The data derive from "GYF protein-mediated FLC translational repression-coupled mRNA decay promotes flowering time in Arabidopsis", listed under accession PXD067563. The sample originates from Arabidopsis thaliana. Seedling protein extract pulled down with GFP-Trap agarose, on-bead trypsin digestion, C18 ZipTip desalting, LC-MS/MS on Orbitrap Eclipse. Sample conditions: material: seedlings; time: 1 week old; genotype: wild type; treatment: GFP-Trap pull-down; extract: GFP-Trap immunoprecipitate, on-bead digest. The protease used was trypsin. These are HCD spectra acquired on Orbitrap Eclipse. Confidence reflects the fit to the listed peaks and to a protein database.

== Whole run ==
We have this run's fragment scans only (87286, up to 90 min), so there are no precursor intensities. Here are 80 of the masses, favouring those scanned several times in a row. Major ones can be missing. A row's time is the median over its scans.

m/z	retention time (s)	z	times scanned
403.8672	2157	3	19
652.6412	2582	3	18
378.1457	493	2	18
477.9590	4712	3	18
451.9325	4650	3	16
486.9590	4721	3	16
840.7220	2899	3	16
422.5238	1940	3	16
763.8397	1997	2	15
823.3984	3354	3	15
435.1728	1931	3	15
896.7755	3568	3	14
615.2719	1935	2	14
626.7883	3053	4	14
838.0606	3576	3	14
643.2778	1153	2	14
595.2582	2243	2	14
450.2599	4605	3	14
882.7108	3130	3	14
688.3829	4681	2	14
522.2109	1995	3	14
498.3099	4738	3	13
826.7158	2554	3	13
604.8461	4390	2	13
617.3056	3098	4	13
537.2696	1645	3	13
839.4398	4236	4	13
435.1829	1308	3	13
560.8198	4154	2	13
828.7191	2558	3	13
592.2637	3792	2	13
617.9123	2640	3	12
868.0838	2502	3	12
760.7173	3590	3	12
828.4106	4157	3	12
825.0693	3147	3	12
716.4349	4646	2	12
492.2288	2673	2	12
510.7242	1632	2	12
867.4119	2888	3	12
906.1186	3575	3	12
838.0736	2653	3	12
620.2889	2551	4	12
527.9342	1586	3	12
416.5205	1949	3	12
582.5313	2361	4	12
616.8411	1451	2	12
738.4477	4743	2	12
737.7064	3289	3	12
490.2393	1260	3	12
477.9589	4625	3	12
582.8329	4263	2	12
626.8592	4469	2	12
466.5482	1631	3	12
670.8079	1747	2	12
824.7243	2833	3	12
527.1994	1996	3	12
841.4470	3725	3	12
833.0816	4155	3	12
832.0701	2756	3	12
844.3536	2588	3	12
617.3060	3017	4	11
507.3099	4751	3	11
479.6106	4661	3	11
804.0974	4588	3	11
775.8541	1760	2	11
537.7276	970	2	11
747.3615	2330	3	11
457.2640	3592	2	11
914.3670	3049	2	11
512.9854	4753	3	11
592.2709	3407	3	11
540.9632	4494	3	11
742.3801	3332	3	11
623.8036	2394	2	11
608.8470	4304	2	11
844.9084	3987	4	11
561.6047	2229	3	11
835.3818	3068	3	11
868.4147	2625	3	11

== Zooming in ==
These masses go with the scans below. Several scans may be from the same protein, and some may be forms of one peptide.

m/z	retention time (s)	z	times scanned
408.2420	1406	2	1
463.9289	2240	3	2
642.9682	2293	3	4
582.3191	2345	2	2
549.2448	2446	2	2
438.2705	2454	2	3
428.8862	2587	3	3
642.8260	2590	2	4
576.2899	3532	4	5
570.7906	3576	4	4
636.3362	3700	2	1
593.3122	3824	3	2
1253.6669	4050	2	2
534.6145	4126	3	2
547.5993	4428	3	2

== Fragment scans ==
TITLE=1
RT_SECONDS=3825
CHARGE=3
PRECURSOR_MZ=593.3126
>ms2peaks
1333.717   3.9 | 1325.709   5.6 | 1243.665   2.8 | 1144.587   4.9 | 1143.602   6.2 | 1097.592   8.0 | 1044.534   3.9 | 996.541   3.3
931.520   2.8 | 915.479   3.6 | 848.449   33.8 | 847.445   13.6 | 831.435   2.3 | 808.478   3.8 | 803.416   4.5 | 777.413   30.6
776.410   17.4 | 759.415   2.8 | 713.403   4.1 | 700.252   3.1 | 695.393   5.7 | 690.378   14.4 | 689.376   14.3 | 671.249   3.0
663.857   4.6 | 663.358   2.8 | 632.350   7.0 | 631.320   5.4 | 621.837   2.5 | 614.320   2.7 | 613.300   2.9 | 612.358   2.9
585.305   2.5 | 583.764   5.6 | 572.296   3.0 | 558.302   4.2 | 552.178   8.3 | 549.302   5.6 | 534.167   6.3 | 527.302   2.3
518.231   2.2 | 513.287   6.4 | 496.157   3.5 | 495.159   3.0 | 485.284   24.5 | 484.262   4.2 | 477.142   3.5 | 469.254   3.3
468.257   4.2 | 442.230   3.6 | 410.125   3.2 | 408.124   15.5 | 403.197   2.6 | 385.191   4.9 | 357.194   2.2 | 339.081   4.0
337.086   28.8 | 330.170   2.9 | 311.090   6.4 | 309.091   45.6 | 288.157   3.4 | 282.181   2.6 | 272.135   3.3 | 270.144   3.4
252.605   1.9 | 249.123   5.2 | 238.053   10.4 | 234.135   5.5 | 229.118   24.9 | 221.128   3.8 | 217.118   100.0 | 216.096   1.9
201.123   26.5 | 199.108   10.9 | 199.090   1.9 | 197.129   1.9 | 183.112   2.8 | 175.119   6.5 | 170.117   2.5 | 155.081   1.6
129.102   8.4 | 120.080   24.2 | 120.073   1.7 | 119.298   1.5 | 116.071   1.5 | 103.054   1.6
Candidate: VETGMIKPGMVVTFAPT
Match confidence: high, 99%
Other candidates: -
Assigned peaks: 120.080 (imm(F)) | 199.108 (y2-H2O) | 201.123 (a2) | 217.118 (y2) | 229.118 (b2) | 270.144 (y3-H2O) | 288.157 (y3) | 330.170 (b3) | 385.191 (internal-PGMV) | 484.262 (internal-PGMVV) | 518.231 (b5) | 572.296 (b11++) | 613.300 (b6-H2O) | 621.837 (b12++) | 631.320 (b6) | 663.358 (b13-H2O++) | 663.857 (b13-NH3++) | 759.415 (b7) | 831.435 (y16-NH3++) | 847.445 (y8-H2O) | 1044.534 (b10) | 1143.602 (b11) | 1243.665 (y12-NH3) | 1325.709 (b13-H2O)

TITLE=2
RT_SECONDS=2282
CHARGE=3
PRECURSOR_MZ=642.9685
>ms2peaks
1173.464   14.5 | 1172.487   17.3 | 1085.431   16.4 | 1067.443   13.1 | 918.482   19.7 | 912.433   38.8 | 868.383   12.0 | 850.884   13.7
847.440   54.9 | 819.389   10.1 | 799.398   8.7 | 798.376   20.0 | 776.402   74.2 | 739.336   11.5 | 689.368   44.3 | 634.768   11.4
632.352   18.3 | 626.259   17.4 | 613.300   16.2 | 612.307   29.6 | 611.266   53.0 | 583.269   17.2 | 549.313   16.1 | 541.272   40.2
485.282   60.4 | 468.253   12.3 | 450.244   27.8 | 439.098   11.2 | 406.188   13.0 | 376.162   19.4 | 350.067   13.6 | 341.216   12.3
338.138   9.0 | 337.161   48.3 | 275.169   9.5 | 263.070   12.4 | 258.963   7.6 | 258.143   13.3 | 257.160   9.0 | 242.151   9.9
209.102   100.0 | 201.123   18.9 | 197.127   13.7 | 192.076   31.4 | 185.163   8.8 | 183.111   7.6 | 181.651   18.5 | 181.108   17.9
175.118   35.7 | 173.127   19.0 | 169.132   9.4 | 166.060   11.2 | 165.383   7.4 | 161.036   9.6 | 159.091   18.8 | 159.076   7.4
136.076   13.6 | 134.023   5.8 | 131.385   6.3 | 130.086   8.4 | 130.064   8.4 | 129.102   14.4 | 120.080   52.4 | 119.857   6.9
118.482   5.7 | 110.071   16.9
Candidate: AHQLVM[Oxidation]DGFNWAHEQK
Match confidence: medium, 70%
Other candidates: AHQLVMDGYNWAHEQK [very low, 25%]
The evidence is split between these peptides.
Assigned peaks, taking the likeliest candidate: 110.071 (imm(H)) | 120.080 (imm(F)) | 129.102 (y1-H2O) | 130.086 (y1-NH3) | 159.091 (imm(W)) | 181.108 (a2) | 209.102 (b2) | 257.160 (y2-H2O) | 258.143 (y2-NH3) | 275.169 (y2) | 337.161 (b3) | 341.216 (internal-QLV) | 406.188 (b7++) | 450.244 (b4) | 541.272 (y4) | 549.313 (b5) | 612.307 (y5) | 632.352 (b6-CH4SO) | 739.336 (y12++) | 798.376 (y6) | 850.884 (y14-H2O++) | 868.383 (b8) | 912.433 (y7)

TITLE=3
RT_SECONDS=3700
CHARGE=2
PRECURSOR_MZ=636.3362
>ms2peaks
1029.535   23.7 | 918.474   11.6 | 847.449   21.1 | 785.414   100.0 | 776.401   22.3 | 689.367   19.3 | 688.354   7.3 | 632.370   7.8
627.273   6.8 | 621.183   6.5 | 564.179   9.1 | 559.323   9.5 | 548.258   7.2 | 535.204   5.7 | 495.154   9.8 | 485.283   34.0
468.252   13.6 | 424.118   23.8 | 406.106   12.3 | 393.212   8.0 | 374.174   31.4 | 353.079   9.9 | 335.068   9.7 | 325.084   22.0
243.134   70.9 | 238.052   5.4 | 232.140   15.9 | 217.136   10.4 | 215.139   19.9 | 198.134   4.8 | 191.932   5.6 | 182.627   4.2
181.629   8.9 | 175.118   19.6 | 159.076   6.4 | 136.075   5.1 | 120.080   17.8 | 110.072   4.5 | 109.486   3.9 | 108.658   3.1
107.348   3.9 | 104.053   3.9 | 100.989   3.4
Candidate: IEMLPEVLDGR
Match confidence: high, 99%
Other candidates: -
Assigned peaks: 104.053 (imm(M)) | 175.118 (y1) | 215.139 (a2) | 232.140 (y2) | 243.134 (b2) | 374.174 (b3) | 393.212 (y7++) | 559.323 (y5) | 688.354 (y6) | 785.414 (y7) | 1029.535 (y9)

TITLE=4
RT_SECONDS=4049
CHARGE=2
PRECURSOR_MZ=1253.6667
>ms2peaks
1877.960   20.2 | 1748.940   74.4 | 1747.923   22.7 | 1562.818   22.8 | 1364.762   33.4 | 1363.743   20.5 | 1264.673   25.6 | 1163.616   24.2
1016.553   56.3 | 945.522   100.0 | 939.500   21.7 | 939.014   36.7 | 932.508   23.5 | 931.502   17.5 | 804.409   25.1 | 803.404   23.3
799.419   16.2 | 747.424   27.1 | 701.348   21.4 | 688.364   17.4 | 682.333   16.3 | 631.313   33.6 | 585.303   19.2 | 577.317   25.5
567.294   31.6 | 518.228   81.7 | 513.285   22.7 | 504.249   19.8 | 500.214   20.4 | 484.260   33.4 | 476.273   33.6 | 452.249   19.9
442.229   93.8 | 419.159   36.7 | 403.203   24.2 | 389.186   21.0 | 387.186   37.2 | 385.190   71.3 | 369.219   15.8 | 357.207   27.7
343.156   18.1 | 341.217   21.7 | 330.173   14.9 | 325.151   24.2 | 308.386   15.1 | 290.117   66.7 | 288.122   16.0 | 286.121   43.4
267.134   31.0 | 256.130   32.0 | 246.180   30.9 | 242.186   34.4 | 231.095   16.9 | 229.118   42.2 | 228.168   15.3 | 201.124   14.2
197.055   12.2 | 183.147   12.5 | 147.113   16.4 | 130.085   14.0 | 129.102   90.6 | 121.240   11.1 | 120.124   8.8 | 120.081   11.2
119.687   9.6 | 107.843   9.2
Against scan 1, this peptide measures about 728.40 Da heavier. Recurring here: scan 1's b2, b5 and b6. Shifted by that mass: that scan's y2 to 945.522 (y9 here), y3 to 1016.553 (y10 here).
Candidate: VETGMIKPGMVVTFAPTGLTTEVK
Match confidence: high, 99%
Other candidates: -
Assigned peaks: 120.081 (imm(F)) | 129.102 (y1-H2O) | 130.085 (y1-NH3) | 147.113 (y1) | 201.124 (a2) | 228.168 (y2-H2O) | 229.118 (b2) | 246.180 (y2) | 256.130 (internal-PTG) | 286.121 (internal-PGM) | 290.117 (internal-TGM) | 385.190 (internal-PGMV) | 387.186 (b4) | 419.159 (internal-ETGM) | 476.273 (y4) | 484.260 (internal-PGMVV) | 500.214 (b5-H2O) | 518.228 (b5) | 577.317 (y5) | 585.303 (internal-PGMVVT) | 631.313 (b6) | 747.424 (y7) | 945.522 (y9) | 1016.553 (y10) | 1163.616 (y11) | 1264.673 (y12) | 1363.743 (y13) | 1747.923 (y17)

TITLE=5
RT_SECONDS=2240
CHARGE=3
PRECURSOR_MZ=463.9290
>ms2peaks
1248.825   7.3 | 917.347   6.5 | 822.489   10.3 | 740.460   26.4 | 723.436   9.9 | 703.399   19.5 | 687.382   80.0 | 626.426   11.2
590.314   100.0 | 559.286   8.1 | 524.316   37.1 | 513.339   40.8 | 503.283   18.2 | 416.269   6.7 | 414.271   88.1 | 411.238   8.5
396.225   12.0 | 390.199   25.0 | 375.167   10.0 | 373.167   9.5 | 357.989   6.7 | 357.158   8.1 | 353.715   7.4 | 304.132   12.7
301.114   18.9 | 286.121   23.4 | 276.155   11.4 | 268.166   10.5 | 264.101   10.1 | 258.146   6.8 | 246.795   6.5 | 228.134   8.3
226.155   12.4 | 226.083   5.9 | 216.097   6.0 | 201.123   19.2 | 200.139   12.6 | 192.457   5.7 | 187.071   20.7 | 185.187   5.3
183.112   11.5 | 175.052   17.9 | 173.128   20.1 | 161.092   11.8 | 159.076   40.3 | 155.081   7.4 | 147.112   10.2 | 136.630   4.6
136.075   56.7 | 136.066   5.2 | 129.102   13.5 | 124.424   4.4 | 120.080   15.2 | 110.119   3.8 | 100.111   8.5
Candidate: KPQGLYISLNEK
Match confidence: high, 99%
Other candidates: -
Assigned peaks: 129.102 (y1-H2O) | 136.075 (imm(Y)) | 147.112 (y1) | 173.128 (internal-IS-CO) | 183.112 (internal-IS-H2O) | 200.139 (internal-LN-CO) | 201.123 (internal-IS) | 226.155 (b2) | 228.134 (internal-LN) | 258.146 (y2-H2O) | 276.155 (y2) | 373.167 (y3-NH3) | 390.199 (y3) | 396.225 (internal-PQGL) | 411.238 (b4) | 503.283 (y4) | 524.316 (b5) | 559.286 (internal-PQGLY) | 590.314 (y5) | 687.382 (b6) | 703.399 (y6)

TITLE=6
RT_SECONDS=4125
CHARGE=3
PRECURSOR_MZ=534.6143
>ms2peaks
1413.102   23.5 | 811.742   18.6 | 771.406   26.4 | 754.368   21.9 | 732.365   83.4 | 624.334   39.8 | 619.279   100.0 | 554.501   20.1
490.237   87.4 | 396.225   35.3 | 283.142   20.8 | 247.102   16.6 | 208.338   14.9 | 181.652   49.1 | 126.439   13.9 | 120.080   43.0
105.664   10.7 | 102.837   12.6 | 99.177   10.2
Candidate: NPAIVEFVLENSNR
Match confidence: high, 99%
Other candidates: -
Assigned peaks: 120.080 (imm(F)) | 283.142 (b3) | 396.225 (b4) | 490.237 (y4) | 619.279 (y5) | 624.334 (b6) | 732.365 (y6) | 754.368 (b7-NH3) | 771.406 (b7)

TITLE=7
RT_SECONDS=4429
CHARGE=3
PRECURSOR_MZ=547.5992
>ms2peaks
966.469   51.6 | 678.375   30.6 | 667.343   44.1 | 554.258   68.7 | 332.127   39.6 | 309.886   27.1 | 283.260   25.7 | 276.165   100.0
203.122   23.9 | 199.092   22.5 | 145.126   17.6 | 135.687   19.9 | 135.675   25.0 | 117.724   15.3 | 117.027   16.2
Candidate: VMAMEIPAMLYDTR
Match confidence: fairly high, 90%
Other candidates: -
Assigned peaks: 203.122 (a2) | 276.165 (y2) | 332.127 (internal-AME) | 554.258 (y4) | 667.343 (y5) | 966.469 (y8)

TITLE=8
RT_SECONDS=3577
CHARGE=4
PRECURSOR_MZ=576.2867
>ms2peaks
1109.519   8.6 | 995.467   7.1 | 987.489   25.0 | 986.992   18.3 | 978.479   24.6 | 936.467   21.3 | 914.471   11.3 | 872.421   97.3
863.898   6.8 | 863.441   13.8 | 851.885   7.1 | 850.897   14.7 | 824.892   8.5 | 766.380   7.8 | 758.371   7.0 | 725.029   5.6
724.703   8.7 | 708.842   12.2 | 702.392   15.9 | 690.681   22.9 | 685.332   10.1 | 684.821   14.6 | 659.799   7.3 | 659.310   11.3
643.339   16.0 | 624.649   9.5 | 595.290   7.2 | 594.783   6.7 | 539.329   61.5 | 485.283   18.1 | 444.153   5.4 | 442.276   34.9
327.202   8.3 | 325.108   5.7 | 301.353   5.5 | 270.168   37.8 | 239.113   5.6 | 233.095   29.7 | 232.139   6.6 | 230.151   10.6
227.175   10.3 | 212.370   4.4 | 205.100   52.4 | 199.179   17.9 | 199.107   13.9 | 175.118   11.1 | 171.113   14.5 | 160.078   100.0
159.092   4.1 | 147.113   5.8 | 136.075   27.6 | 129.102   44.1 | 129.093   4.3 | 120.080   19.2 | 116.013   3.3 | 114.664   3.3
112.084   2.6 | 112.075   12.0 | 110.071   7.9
Candidate: MTPTKPMVVETFSEYPPLGR, carrying a sodium ion in place of a proton (+21.982 Da) at an undetermined site
Match confidence: fairly high, 90%
Other candidates: -
Assigned peaks: 120.080 (imm(F)) | 136.075 (imm(Y)) | 171.113 (internal-LG) | 175.118 (y1) | 199.107 (internal-TP) | 205.100 (a2) | 230.151 (internal-TK) | 232.139 (y2) | 233.095 (b2) | 270.168 (y5++) | 327.202 (internal-PTK) | 442.276 (y4) | 539.329 (y5) | 594.783 (y10++) | 624.649 (y16+++) | 659.310 (y11++) | 690.681 (y18+++) | 702.392 (y6) | 708.842 (y12++) | 758.371 (y13++) | 872.421 (y15++) | 936.467 (y16++) | 978.479 (y17-NH3++) | 986.992 (y17++) | 987.489 (y17++ isotope)

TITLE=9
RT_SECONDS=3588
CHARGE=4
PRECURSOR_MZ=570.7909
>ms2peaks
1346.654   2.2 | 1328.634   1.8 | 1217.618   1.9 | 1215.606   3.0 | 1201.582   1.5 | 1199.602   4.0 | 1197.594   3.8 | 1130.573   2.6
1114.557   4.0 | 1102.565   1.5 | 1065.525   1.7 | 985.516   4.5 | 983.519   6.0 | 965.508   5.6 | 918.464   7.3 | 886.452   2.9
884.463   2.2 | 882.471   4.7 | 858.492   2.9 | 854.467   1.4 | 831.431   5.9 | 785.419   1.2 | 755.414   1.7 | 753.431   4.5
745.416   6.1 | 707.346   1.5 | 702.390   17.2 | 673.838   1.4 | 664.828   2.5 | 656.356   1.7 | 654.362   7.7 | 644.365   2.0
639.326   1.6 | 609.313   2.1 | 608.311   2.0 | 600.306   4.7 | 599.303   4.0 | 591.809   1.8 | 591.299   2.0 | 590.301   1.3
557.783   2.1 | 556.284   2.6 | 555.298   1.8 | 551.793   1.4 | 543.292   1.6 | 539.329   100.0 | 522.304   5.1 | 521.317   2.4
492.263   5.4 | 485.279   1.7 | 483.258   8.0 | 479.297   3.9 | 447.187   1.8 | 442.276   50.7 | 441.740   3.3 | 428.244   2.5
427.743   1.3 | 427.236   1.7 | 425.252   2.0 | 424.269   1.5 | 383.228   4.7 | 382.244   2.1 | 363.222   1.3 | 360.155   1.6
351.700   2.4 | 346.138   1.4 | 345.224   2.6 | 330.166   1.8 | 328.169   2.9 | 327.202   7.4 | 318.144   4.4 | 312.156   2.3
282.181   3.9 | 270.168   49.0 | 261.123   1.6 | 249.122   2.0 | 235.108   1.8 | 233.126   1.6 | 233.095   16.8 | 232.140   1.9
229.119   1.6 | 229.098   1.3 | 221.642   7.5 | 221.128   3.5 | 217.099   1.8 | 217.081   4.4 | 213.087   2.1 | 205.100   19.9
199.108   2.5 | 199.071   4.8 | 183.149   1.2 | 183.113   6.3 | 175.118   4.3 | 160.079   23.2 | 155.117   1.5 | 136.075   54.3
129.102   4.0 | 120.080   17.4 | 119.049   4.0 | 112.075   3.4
Against scan 8, the neutral mass is about 21.98 Da lighter. Recurring here: scan 8's b2, y1, y2, y4, y5, y5++ and y6.
Candidate: MTPTKPMVVETFSEYPPLGR
Match confidence: high, 99%
Other candidates: -
Assigned peaks: 120.080 (imm(F)) | 136.075 (imm(Y)) | 175.118 (y1) | 199.071 (internal-SE-H2O) | 199.108 (internal-TP) | 205.100 (a2) | 217.081 (internal-SE) | 221.128 (internal-TF-CO) | 221.642 (y4++) | 229.098 (internal-PM) | 229.119 (internal-VE) | 232.140 (y2) | 233.095 (b2) | 233.126 (internal-YP-CO) | 235.108 (internal-FS) | 249.122 (internal-TF) | 261.123 (internal-YP) | 270.168 (y5++) | 312.156 (internal-VET-H2O) | 327.202 (internal-PTK) | 328.169 (internal-PMV) | 330.166 (internal-VET) | 345.224 (y3) | 351.700 (y6++) | 424.269 (y4-H2O) | 425.252 (y4-NH3) | 427.236 (internal-PMVV) | 442.276 (y4) | 522.304 (y5-NH3) | 539.329 (y5) | 555.298 (internal-PTKPM) | 557.783 (b10++) | 599.303 (b11-H2O++) | 608.311 (b11++) | 654.362 (internal-PTKPMV) | 702.390 (y6) | 831.431 (y7) | 886.452 (b8) | 918.464 (y8) | 985.516 (b9) | 1065.525 (y9) | 1114.557 (b10) | 1197.594 (b11-H2O) | 1215.606 (b11)

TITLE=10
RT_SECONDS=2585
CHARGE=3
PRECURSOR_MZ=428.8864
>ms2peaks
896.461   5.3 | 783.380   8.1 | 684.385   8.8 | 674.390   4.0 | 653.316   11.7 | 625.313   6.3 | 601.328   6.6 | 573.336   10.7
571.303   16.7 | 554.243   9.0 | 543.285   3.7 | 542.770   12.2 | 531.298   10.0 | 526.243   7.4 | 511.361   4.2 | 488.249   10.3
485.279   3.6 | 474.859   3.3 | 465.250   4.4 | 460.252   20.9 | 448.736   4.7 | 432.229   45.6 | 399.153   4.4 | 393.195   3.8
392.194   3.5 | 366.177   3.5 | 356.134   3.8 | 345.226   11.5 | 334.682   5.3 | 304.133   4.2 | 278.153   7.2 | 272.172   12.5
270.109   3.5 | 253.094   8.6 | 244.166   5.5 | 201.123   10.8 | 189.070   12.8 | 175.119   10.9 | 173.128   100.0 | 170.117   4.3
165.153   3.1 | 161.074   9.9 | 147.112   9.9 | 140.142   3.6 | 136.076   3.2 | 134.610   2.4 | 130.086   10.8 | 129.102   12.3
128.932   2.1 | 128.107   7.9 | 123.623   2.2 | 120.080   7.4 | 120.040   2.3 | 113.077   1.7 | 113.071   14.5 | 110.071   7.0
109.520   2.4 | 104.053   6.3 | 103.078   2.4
Candidate: SIGMIDHVPGMK
Match confidence: high, 99%
Other candidates: -
Assigned peaks: 104.053 (imm(M)) | 110.071 (imm(H)) | 129.102 (y1-H2O) | 130.086 (y1-NH3) | 147.112 (y1) | 161.074 (internal-GM-CO) | 173.128 (a2) | 189.070 (internal-GM) | 201.123 (b2) | 253.094 (internal-DH) | 278.153 (y2) | 334.682 (y6++) | 366.177 (internal-IDH) | 392.194 (y7++) | 432.229 (y4) | 448.736 (y8++) | 531.298 (y5) | 542.770 (y10++) | 783.380 (y7) | 896.461 (y8)
Probably mixed in: KLLGVTTLDVAR [z=3] - 175.119 (y1) | 345.226 (y3) | 460.252 (y4) | 511.361 (b5) | 573.336 (y5)

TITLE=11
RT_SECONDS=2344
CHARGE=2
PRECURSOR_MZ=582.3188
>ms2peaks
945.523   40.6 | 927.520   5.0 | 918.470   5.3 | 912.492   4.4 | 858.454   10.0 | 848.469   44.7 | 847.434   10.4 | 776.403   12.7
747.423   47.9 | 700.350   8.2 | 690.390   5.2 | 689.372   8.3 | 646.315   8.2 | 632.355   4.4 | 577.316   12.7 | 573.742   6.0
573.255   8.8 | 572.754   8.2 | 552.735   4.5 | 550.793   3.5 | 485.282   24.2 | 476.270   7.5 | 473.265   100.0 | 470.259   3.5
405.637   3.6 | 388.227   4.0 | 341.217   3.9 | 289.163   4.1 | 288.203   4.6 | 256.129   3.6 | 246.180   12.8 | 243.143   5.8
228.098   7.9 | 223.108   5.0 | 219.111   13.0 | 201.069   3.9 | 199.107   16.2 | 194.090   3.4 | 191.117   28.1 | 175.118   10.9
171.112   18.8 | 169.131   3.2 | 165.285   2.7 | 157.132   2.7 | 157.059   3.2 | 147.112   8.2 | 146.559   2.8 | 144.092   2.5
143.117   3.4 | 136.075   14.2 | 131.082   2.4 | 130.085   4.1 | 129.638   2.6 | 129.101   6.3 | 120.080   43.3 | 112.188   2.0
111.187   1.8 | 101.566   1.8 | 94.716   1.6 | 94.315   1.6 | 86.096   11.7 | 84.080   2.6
Relative to scan 4, the neutral mass is about 1342.70 Da lighter. Recurring here: that scan's y1, y2, y4, y5, y7 and y9.
Candidate: FAPTGLTTEVK
Match confidence: high, 99%
Other candidates: -
Assigned peaks: 84.080 (imm(K-NH3)) | 86.096 (imm(L/I)) | 120.080 (imm(F)) | 129.101 (y1-H2O) | 130.085 (y1-NH3) | 143.117 (internal-GL-CO) | 147.112 (y1) | 171.112 (internal-GL) | 191.117 (a2) | 199.107 (internal-PT) | 219.111 (b2) | 246.180 (y2) | 256.129 (internal-PTG) | 289.163 (y5++) | 470.259 (internal-PTGLT) | 473.265 (y9++) | 476.270 (y4) | 577.316 (y5) | 747.423 (y7) | 848.469 (y8) | 927.520 (y9-H2O) | 945.523 (y9)

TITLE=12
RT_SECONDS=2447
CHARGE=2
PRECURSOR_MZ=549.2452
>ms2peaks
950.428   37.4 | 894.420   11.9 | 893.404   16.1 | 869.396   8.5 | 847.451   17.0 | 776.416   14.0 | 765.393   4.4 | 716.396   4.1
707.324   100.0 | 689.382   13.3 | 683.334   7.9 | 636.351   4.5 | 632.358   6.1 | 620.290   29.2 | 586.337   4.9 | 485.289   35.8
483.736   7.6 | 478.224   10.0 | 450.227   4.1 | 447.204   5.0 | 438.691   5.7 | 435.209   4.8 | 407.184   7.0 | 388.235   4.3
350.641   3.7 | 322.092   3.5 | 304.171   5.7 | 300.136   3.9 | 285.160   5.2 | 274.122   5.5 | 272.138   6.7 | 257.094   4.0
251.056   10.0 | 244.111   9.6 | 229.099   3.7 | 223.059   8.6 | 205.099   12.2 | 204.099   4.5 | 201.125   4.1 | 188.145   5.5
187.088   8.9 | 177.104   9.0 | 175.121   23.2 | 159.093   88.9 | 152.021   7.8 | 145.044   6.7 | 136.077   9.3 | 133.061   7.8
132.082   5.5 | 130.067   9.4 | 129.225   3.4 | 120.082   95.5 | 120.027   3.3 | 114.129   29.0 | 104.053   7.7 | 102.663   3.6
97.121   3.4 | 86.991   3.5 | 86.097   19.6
Candidate: FGWSANMER
Match confidence: high, 99%
Other candidates: -
Assigned peaks: 104.053 (imm(M)) | 120.082 (imm(F)) | 159.093 (imm(W)) | 175.121 (y1) | 177.104 (a2) | 187.088 (b2-H2O) | 205.099 (b2) | 244.111 (internal-GW) | 274.122 (internal-WS) | 435.209 (y3) | 438.691 (y7-NH3++) | 447.204 (y7++) | 620.290 (y5) | 707.324 (y6) | 893.404 (y7) | 950.428 (y8)

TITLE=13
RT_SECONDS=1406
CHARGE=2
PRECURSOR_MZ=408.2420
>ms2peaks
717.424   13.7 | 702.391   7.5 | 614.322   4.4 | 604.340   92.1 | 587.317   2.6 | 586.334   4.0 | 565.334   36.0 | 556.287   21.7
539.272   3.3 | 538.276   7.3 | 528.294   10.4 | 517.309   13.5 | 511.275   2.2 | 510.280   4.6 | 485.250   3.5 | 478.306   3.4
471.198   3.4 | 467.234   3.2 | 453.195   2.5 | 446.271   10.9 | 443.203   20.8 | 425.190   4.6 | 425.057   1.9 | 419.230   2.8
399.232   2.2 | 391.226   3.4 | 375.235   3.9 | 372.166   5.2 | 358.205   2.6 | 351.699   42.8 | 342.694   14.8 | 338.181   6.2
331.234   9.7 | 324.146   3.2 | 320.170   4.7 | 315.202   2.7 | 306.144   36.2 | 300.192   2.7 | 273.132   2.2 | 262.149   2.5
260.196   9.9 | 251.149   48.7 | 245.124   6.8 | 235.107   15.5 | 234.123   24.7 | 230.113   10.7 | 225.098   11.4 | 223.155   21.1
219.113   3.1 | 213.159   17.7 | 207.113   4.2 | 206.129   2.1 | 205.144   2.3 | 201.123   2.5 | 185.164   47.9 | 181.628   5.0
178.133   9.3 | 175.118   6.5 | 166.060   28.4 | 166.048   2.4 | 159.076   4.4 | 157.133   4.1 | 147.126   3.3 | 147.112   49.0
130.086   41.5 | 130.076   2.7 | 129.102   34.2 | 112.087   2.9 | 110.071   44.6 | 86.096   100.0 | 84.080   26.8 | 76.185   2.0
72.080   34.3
Candidate: LHSFAIK
Match confidence: high, 99%
Other candidates: -
Assigned peaks: 84.080 (imm(K-NH3)) | 86.096 (imm(L/I)) | 110.071 (imm(H)) | 129.102 (y1-H2O) | 130.086 (y1-NH3) | 147.112 (y1) | 207.113 (internal-SF-CO) | 219.113 (internal-FA) | 223.155 (a2) | 225.098 (internal-HS) | 234.123 (b4-H2O++) | 235.107 (internal-SF) | 251.149 (b2) | 260.196 (y2) | 306.144 (internal-SFA) | 320.170 (b3-H2O) | 331.234 (y3) | 338.181 (b3) | 342.694 (y6-H2O++) | 351.699 (y6++) | 372.166 (internal-HSF) | 399.232 (parent-H2O++) | 419.230 (internal-SFAI) | 443.203 (internal-HSFA) | 467.234 (b4-H2O) | 478.306 (y4) | 485.250 (b4) | 528.294 (a5) | 538.276 (b5-H2O) | 556.287 (b5) | 565.334 (y5) | 702.391 (y6)

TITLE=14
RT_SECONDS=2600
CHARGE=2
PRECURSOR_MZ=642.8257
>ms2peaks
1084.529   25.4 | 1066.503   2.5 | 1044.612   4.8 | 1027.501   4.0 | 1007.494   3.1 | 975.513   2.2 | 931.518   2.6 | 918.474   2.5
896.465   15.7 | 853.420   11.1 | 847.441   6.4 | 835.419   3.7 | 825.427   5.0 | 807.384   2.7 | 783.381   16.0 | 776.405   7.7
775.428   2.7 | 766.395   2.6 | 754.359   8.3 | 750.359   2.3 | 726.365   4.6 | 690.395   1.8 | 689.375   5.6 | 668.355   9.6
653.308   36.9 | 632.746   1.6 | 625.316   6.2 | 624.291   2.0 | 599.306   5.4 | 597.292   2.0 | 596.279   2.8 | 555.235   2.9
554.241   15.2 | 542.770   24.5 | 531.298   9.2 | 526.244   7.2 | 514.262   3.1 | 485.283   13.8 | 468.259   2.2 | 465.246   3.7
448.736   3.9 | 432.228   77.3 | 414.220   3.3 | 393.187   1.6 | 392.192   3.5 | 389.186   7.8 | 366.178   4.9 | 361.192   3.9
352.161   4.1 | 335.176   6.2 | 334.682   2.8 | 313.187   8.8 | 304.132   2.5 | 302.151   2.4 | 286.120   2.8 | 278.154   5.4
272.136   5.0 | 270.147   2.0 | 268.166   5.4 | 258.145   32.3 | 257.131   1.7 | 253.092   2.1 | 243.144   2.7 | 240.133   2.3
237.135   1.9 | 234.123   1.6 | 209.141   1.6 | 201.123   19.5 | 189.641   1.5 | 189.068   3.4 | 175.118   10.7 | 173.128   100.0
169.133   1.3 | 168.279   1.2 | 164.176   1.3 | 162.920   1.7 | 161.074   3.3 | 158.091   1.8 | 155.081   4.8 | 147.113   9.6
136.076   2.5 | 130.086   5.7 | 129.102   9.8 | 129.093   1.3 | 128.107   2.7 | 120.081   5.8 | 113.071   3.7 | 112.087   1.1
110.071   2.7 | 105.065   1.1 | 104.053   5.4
The same neutral mass as scan 10, at another charge and at about the same time. Recurring here: that scan's y4, y5, y6++, y7, y7++, y8, y8++ and y10++.
Candidate: SIGMIDHVPGMK
Match confidence: high, 99%
Other candidates: -
Assigned peaks: 104.053 (imm(M)) | 110.071 (imm(H)) | 129.102 (y1-H2O) | 130.086 (y1-NH3) | 147.113 (y1) | 155.081 (internal-PG) | 161.074 (internal-GM-CO) | 173.128 (a2) | 189.068 (internal-GM) | 201.123 (b2) | 209.141 (internal-HV-CO) | 237.135 (internal-HV) | 240.133 (b3-H2O) | 253.092 (internal-DH) | 258.145 (b3) | 278.154 (y2) | 286.120 (internal-PGM) | 302.151 (internal-IGM) | 334.682 (y6++) | 335.176 (y3) | 352.161 (internal-DHV) | 361.192 (a4) | 366.178 (internal-IDH) | 389.186 (b4) | 392.192 (y7++) | 414.220 (y4-H2O) | 432.228 (y4) | 448.736 (y8++) | 465.246 (internal-IDHV) | 514.262 (y9++) | 531.298 (y5) | 542.770 (y10++) | 599.306 (y11++) | 668.355 (y6) | 726.365 (a7) | 754.359 (b7) | 783.381 (y7) | 825.427 (a8) | 835.419 (b8-H2O) | 853.420 (b8) | 896.465 (y8) | 1007.494 (b10) | 1027.501 (y9) | 1066.503 (y10-H2O) | 1084.529 (y10)

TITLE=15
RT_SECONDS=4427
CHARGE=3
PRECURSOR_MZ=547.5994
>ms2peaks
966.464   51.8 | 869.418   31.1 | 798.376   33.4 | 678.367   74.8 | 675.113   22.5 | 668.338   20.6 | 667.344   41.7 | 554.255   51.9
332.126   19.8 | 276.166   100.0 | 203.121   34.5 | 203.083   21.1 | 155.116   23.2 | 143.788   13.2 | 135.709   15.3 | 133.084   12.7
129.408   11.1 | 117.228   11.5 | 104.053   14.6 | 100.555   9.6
Same precursor as scan 7 and at about the same time. Recurring here: that scan's y2, y4, y5 and y8.
Candidate: VMAMEIPAMLYDTR
Match confidence: fairly high, 90%
Other candidates: -
Assigned peaks: 104.053 (imm(M)) | 203.083 (internal-MA) | 203.121 (a2) | 276.166 (y2) | 332.126 (internal-AME) | 554.255 (y4) | 667.344 (y5) | 798.376 (y6) | 869.418 (y7) | 966.464 (y8)

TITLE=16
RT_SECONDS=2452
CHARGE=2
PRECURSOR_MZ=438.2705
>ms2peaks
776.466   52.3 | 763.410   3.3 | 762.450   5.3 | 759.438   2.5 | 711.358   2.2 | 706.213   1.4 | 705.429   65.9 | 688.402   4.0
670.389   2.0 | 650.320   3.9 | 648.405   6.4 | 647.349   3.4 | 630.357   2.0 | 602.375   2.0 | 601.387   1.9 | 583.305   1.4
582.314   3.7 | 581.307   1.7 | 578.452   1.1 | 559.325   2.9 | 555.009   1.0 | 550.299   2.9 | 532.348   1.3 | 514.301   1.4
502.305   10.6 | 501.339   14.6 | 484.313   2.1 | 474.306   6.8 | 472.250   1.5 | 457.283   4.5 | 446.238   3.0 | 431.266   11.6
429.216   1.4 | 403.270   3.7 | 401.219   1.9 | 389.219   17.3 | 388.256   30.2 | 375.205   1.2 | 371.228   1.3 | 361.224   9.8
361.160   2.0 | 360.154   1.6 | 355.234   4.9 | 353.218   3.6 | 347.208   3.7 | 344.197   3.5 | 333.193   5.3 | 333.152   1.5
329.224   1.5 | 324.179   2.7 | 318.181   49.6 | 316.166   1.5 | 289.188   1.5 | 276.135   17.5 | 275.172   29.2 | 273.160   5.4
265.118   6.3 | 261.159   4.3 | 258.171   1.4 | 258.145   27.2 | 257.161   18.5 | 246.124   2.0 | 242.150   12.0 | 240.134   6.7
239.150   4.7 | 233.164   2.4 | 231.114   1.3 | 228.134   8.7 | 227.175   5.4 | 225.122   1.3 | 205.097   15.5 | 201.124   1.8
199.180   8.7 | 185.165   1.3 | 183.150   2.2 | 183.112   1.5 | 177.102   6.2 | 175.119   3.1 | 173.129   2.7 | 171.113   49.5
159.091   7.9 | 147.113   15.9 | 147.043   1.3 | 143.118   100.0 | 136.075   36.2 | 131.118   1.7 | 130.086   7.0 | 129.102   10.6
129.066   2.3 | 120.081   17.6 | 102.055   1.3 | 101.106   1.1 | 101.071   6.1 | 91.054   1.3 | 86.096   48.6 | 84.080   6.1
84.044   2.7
Candidate: IGGLFVAAK
Match confidence: low, 50%
Other candidates: IGGFLVAAK [low, 45%]
The peaks leave doubt about the order of one residue pair.
Assigned peaks, taking the likeliest candidate: 84.080 (imm(K-NH3)) | 86.096 (imm(L/I)) | 101.106 (imm(K)) | 120.081 (imm(F)) | 129.102 (y1-H2O) | 130.086 (y1-NH3) | 143.118 (a2) | 147.113 (y1) | 171.113 (b2) | 201.124 (y2-NH3) | 228.134 (b3) | 233.164 (internal-LF-CO) | 242.150 (internal-VAA) | 261.159 (internal-LF) | 289.188 (y3) | 318.181 (internal-GLF) | 353.218 (y7++) | 371.228 (y4-NH3) | 375.205 (internal-GGLF) | 388.256 (y4) | 389.219 (internal-FVAA) | 431.266 (internal-LFVA) | 648.405 (y6) | 688.402 (y7-NH3) | 705.429 (y7) | 762.450 (y8)

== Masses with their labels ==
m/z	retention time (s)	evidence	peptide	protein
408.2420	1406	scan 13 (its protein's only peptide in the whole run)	LHSFAIK	At3g04780 (rests on one peptide)
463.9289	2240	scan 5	KPQGLYISLNEK	NADP-ME2
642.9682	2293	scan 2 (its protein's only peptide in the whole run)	AHQLVM[Oxidation]DGFNWAHEQK (uncertain)	PP2A4, if the peptide is right (rests on one peptide)
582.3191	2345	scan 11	FAPTGLTTEVK	A1
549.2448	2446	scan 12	FGWSANMER	HSP90-7 (or a close relative)
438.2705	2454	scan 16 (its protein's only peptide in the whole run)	IGGLFVAAK (only a guess)	Similarity to glucose inhibited division protein B (Q9FGA0), if the peptide is right (rests on one peptide)
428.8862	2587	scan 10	SIGMIDHVPGMK	THI1
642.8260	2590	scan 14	SIGMIDHVPGMK	THI1
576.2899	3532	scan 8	MTPTKPMVVETFSEYPPLGR with a sodium ion in place of a proton (+21.982 Da); the site is not settled	A1
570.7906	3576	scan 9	MTPTKPMVVETFSEYPPLGR	A1
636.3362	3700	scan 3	IEMLPEVLDGR	ARC6
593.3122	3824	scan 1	VETGMIKPGMVVTFAPT	A1
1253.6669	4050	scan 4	VETGMIKPGMVVTFAPTGLTTEVK	A1
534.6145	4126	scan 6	NPAIVEFVLENSNR	ARC6
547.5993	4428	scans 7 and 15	VMAMEIPAMLYDTR	ARC6

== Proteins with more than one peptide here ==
- Scans 1, 4, 8, 9 and 11: 4 peptides of Elongation factor 1-alpha 1 (A1, P0DH99). These scans cover residues 255-278 and 392-411 of its 449 residues.
- Scans 3, 6, 7 and 15: 3 peptides of Protein ACCUMULATION AND REPLICATION OF CHLOROPLASTS 6, chloroplastic (ARC6, Q9FIG9). These scans cover residues 384-397, 436-449 and 700-710 of its 801 residues.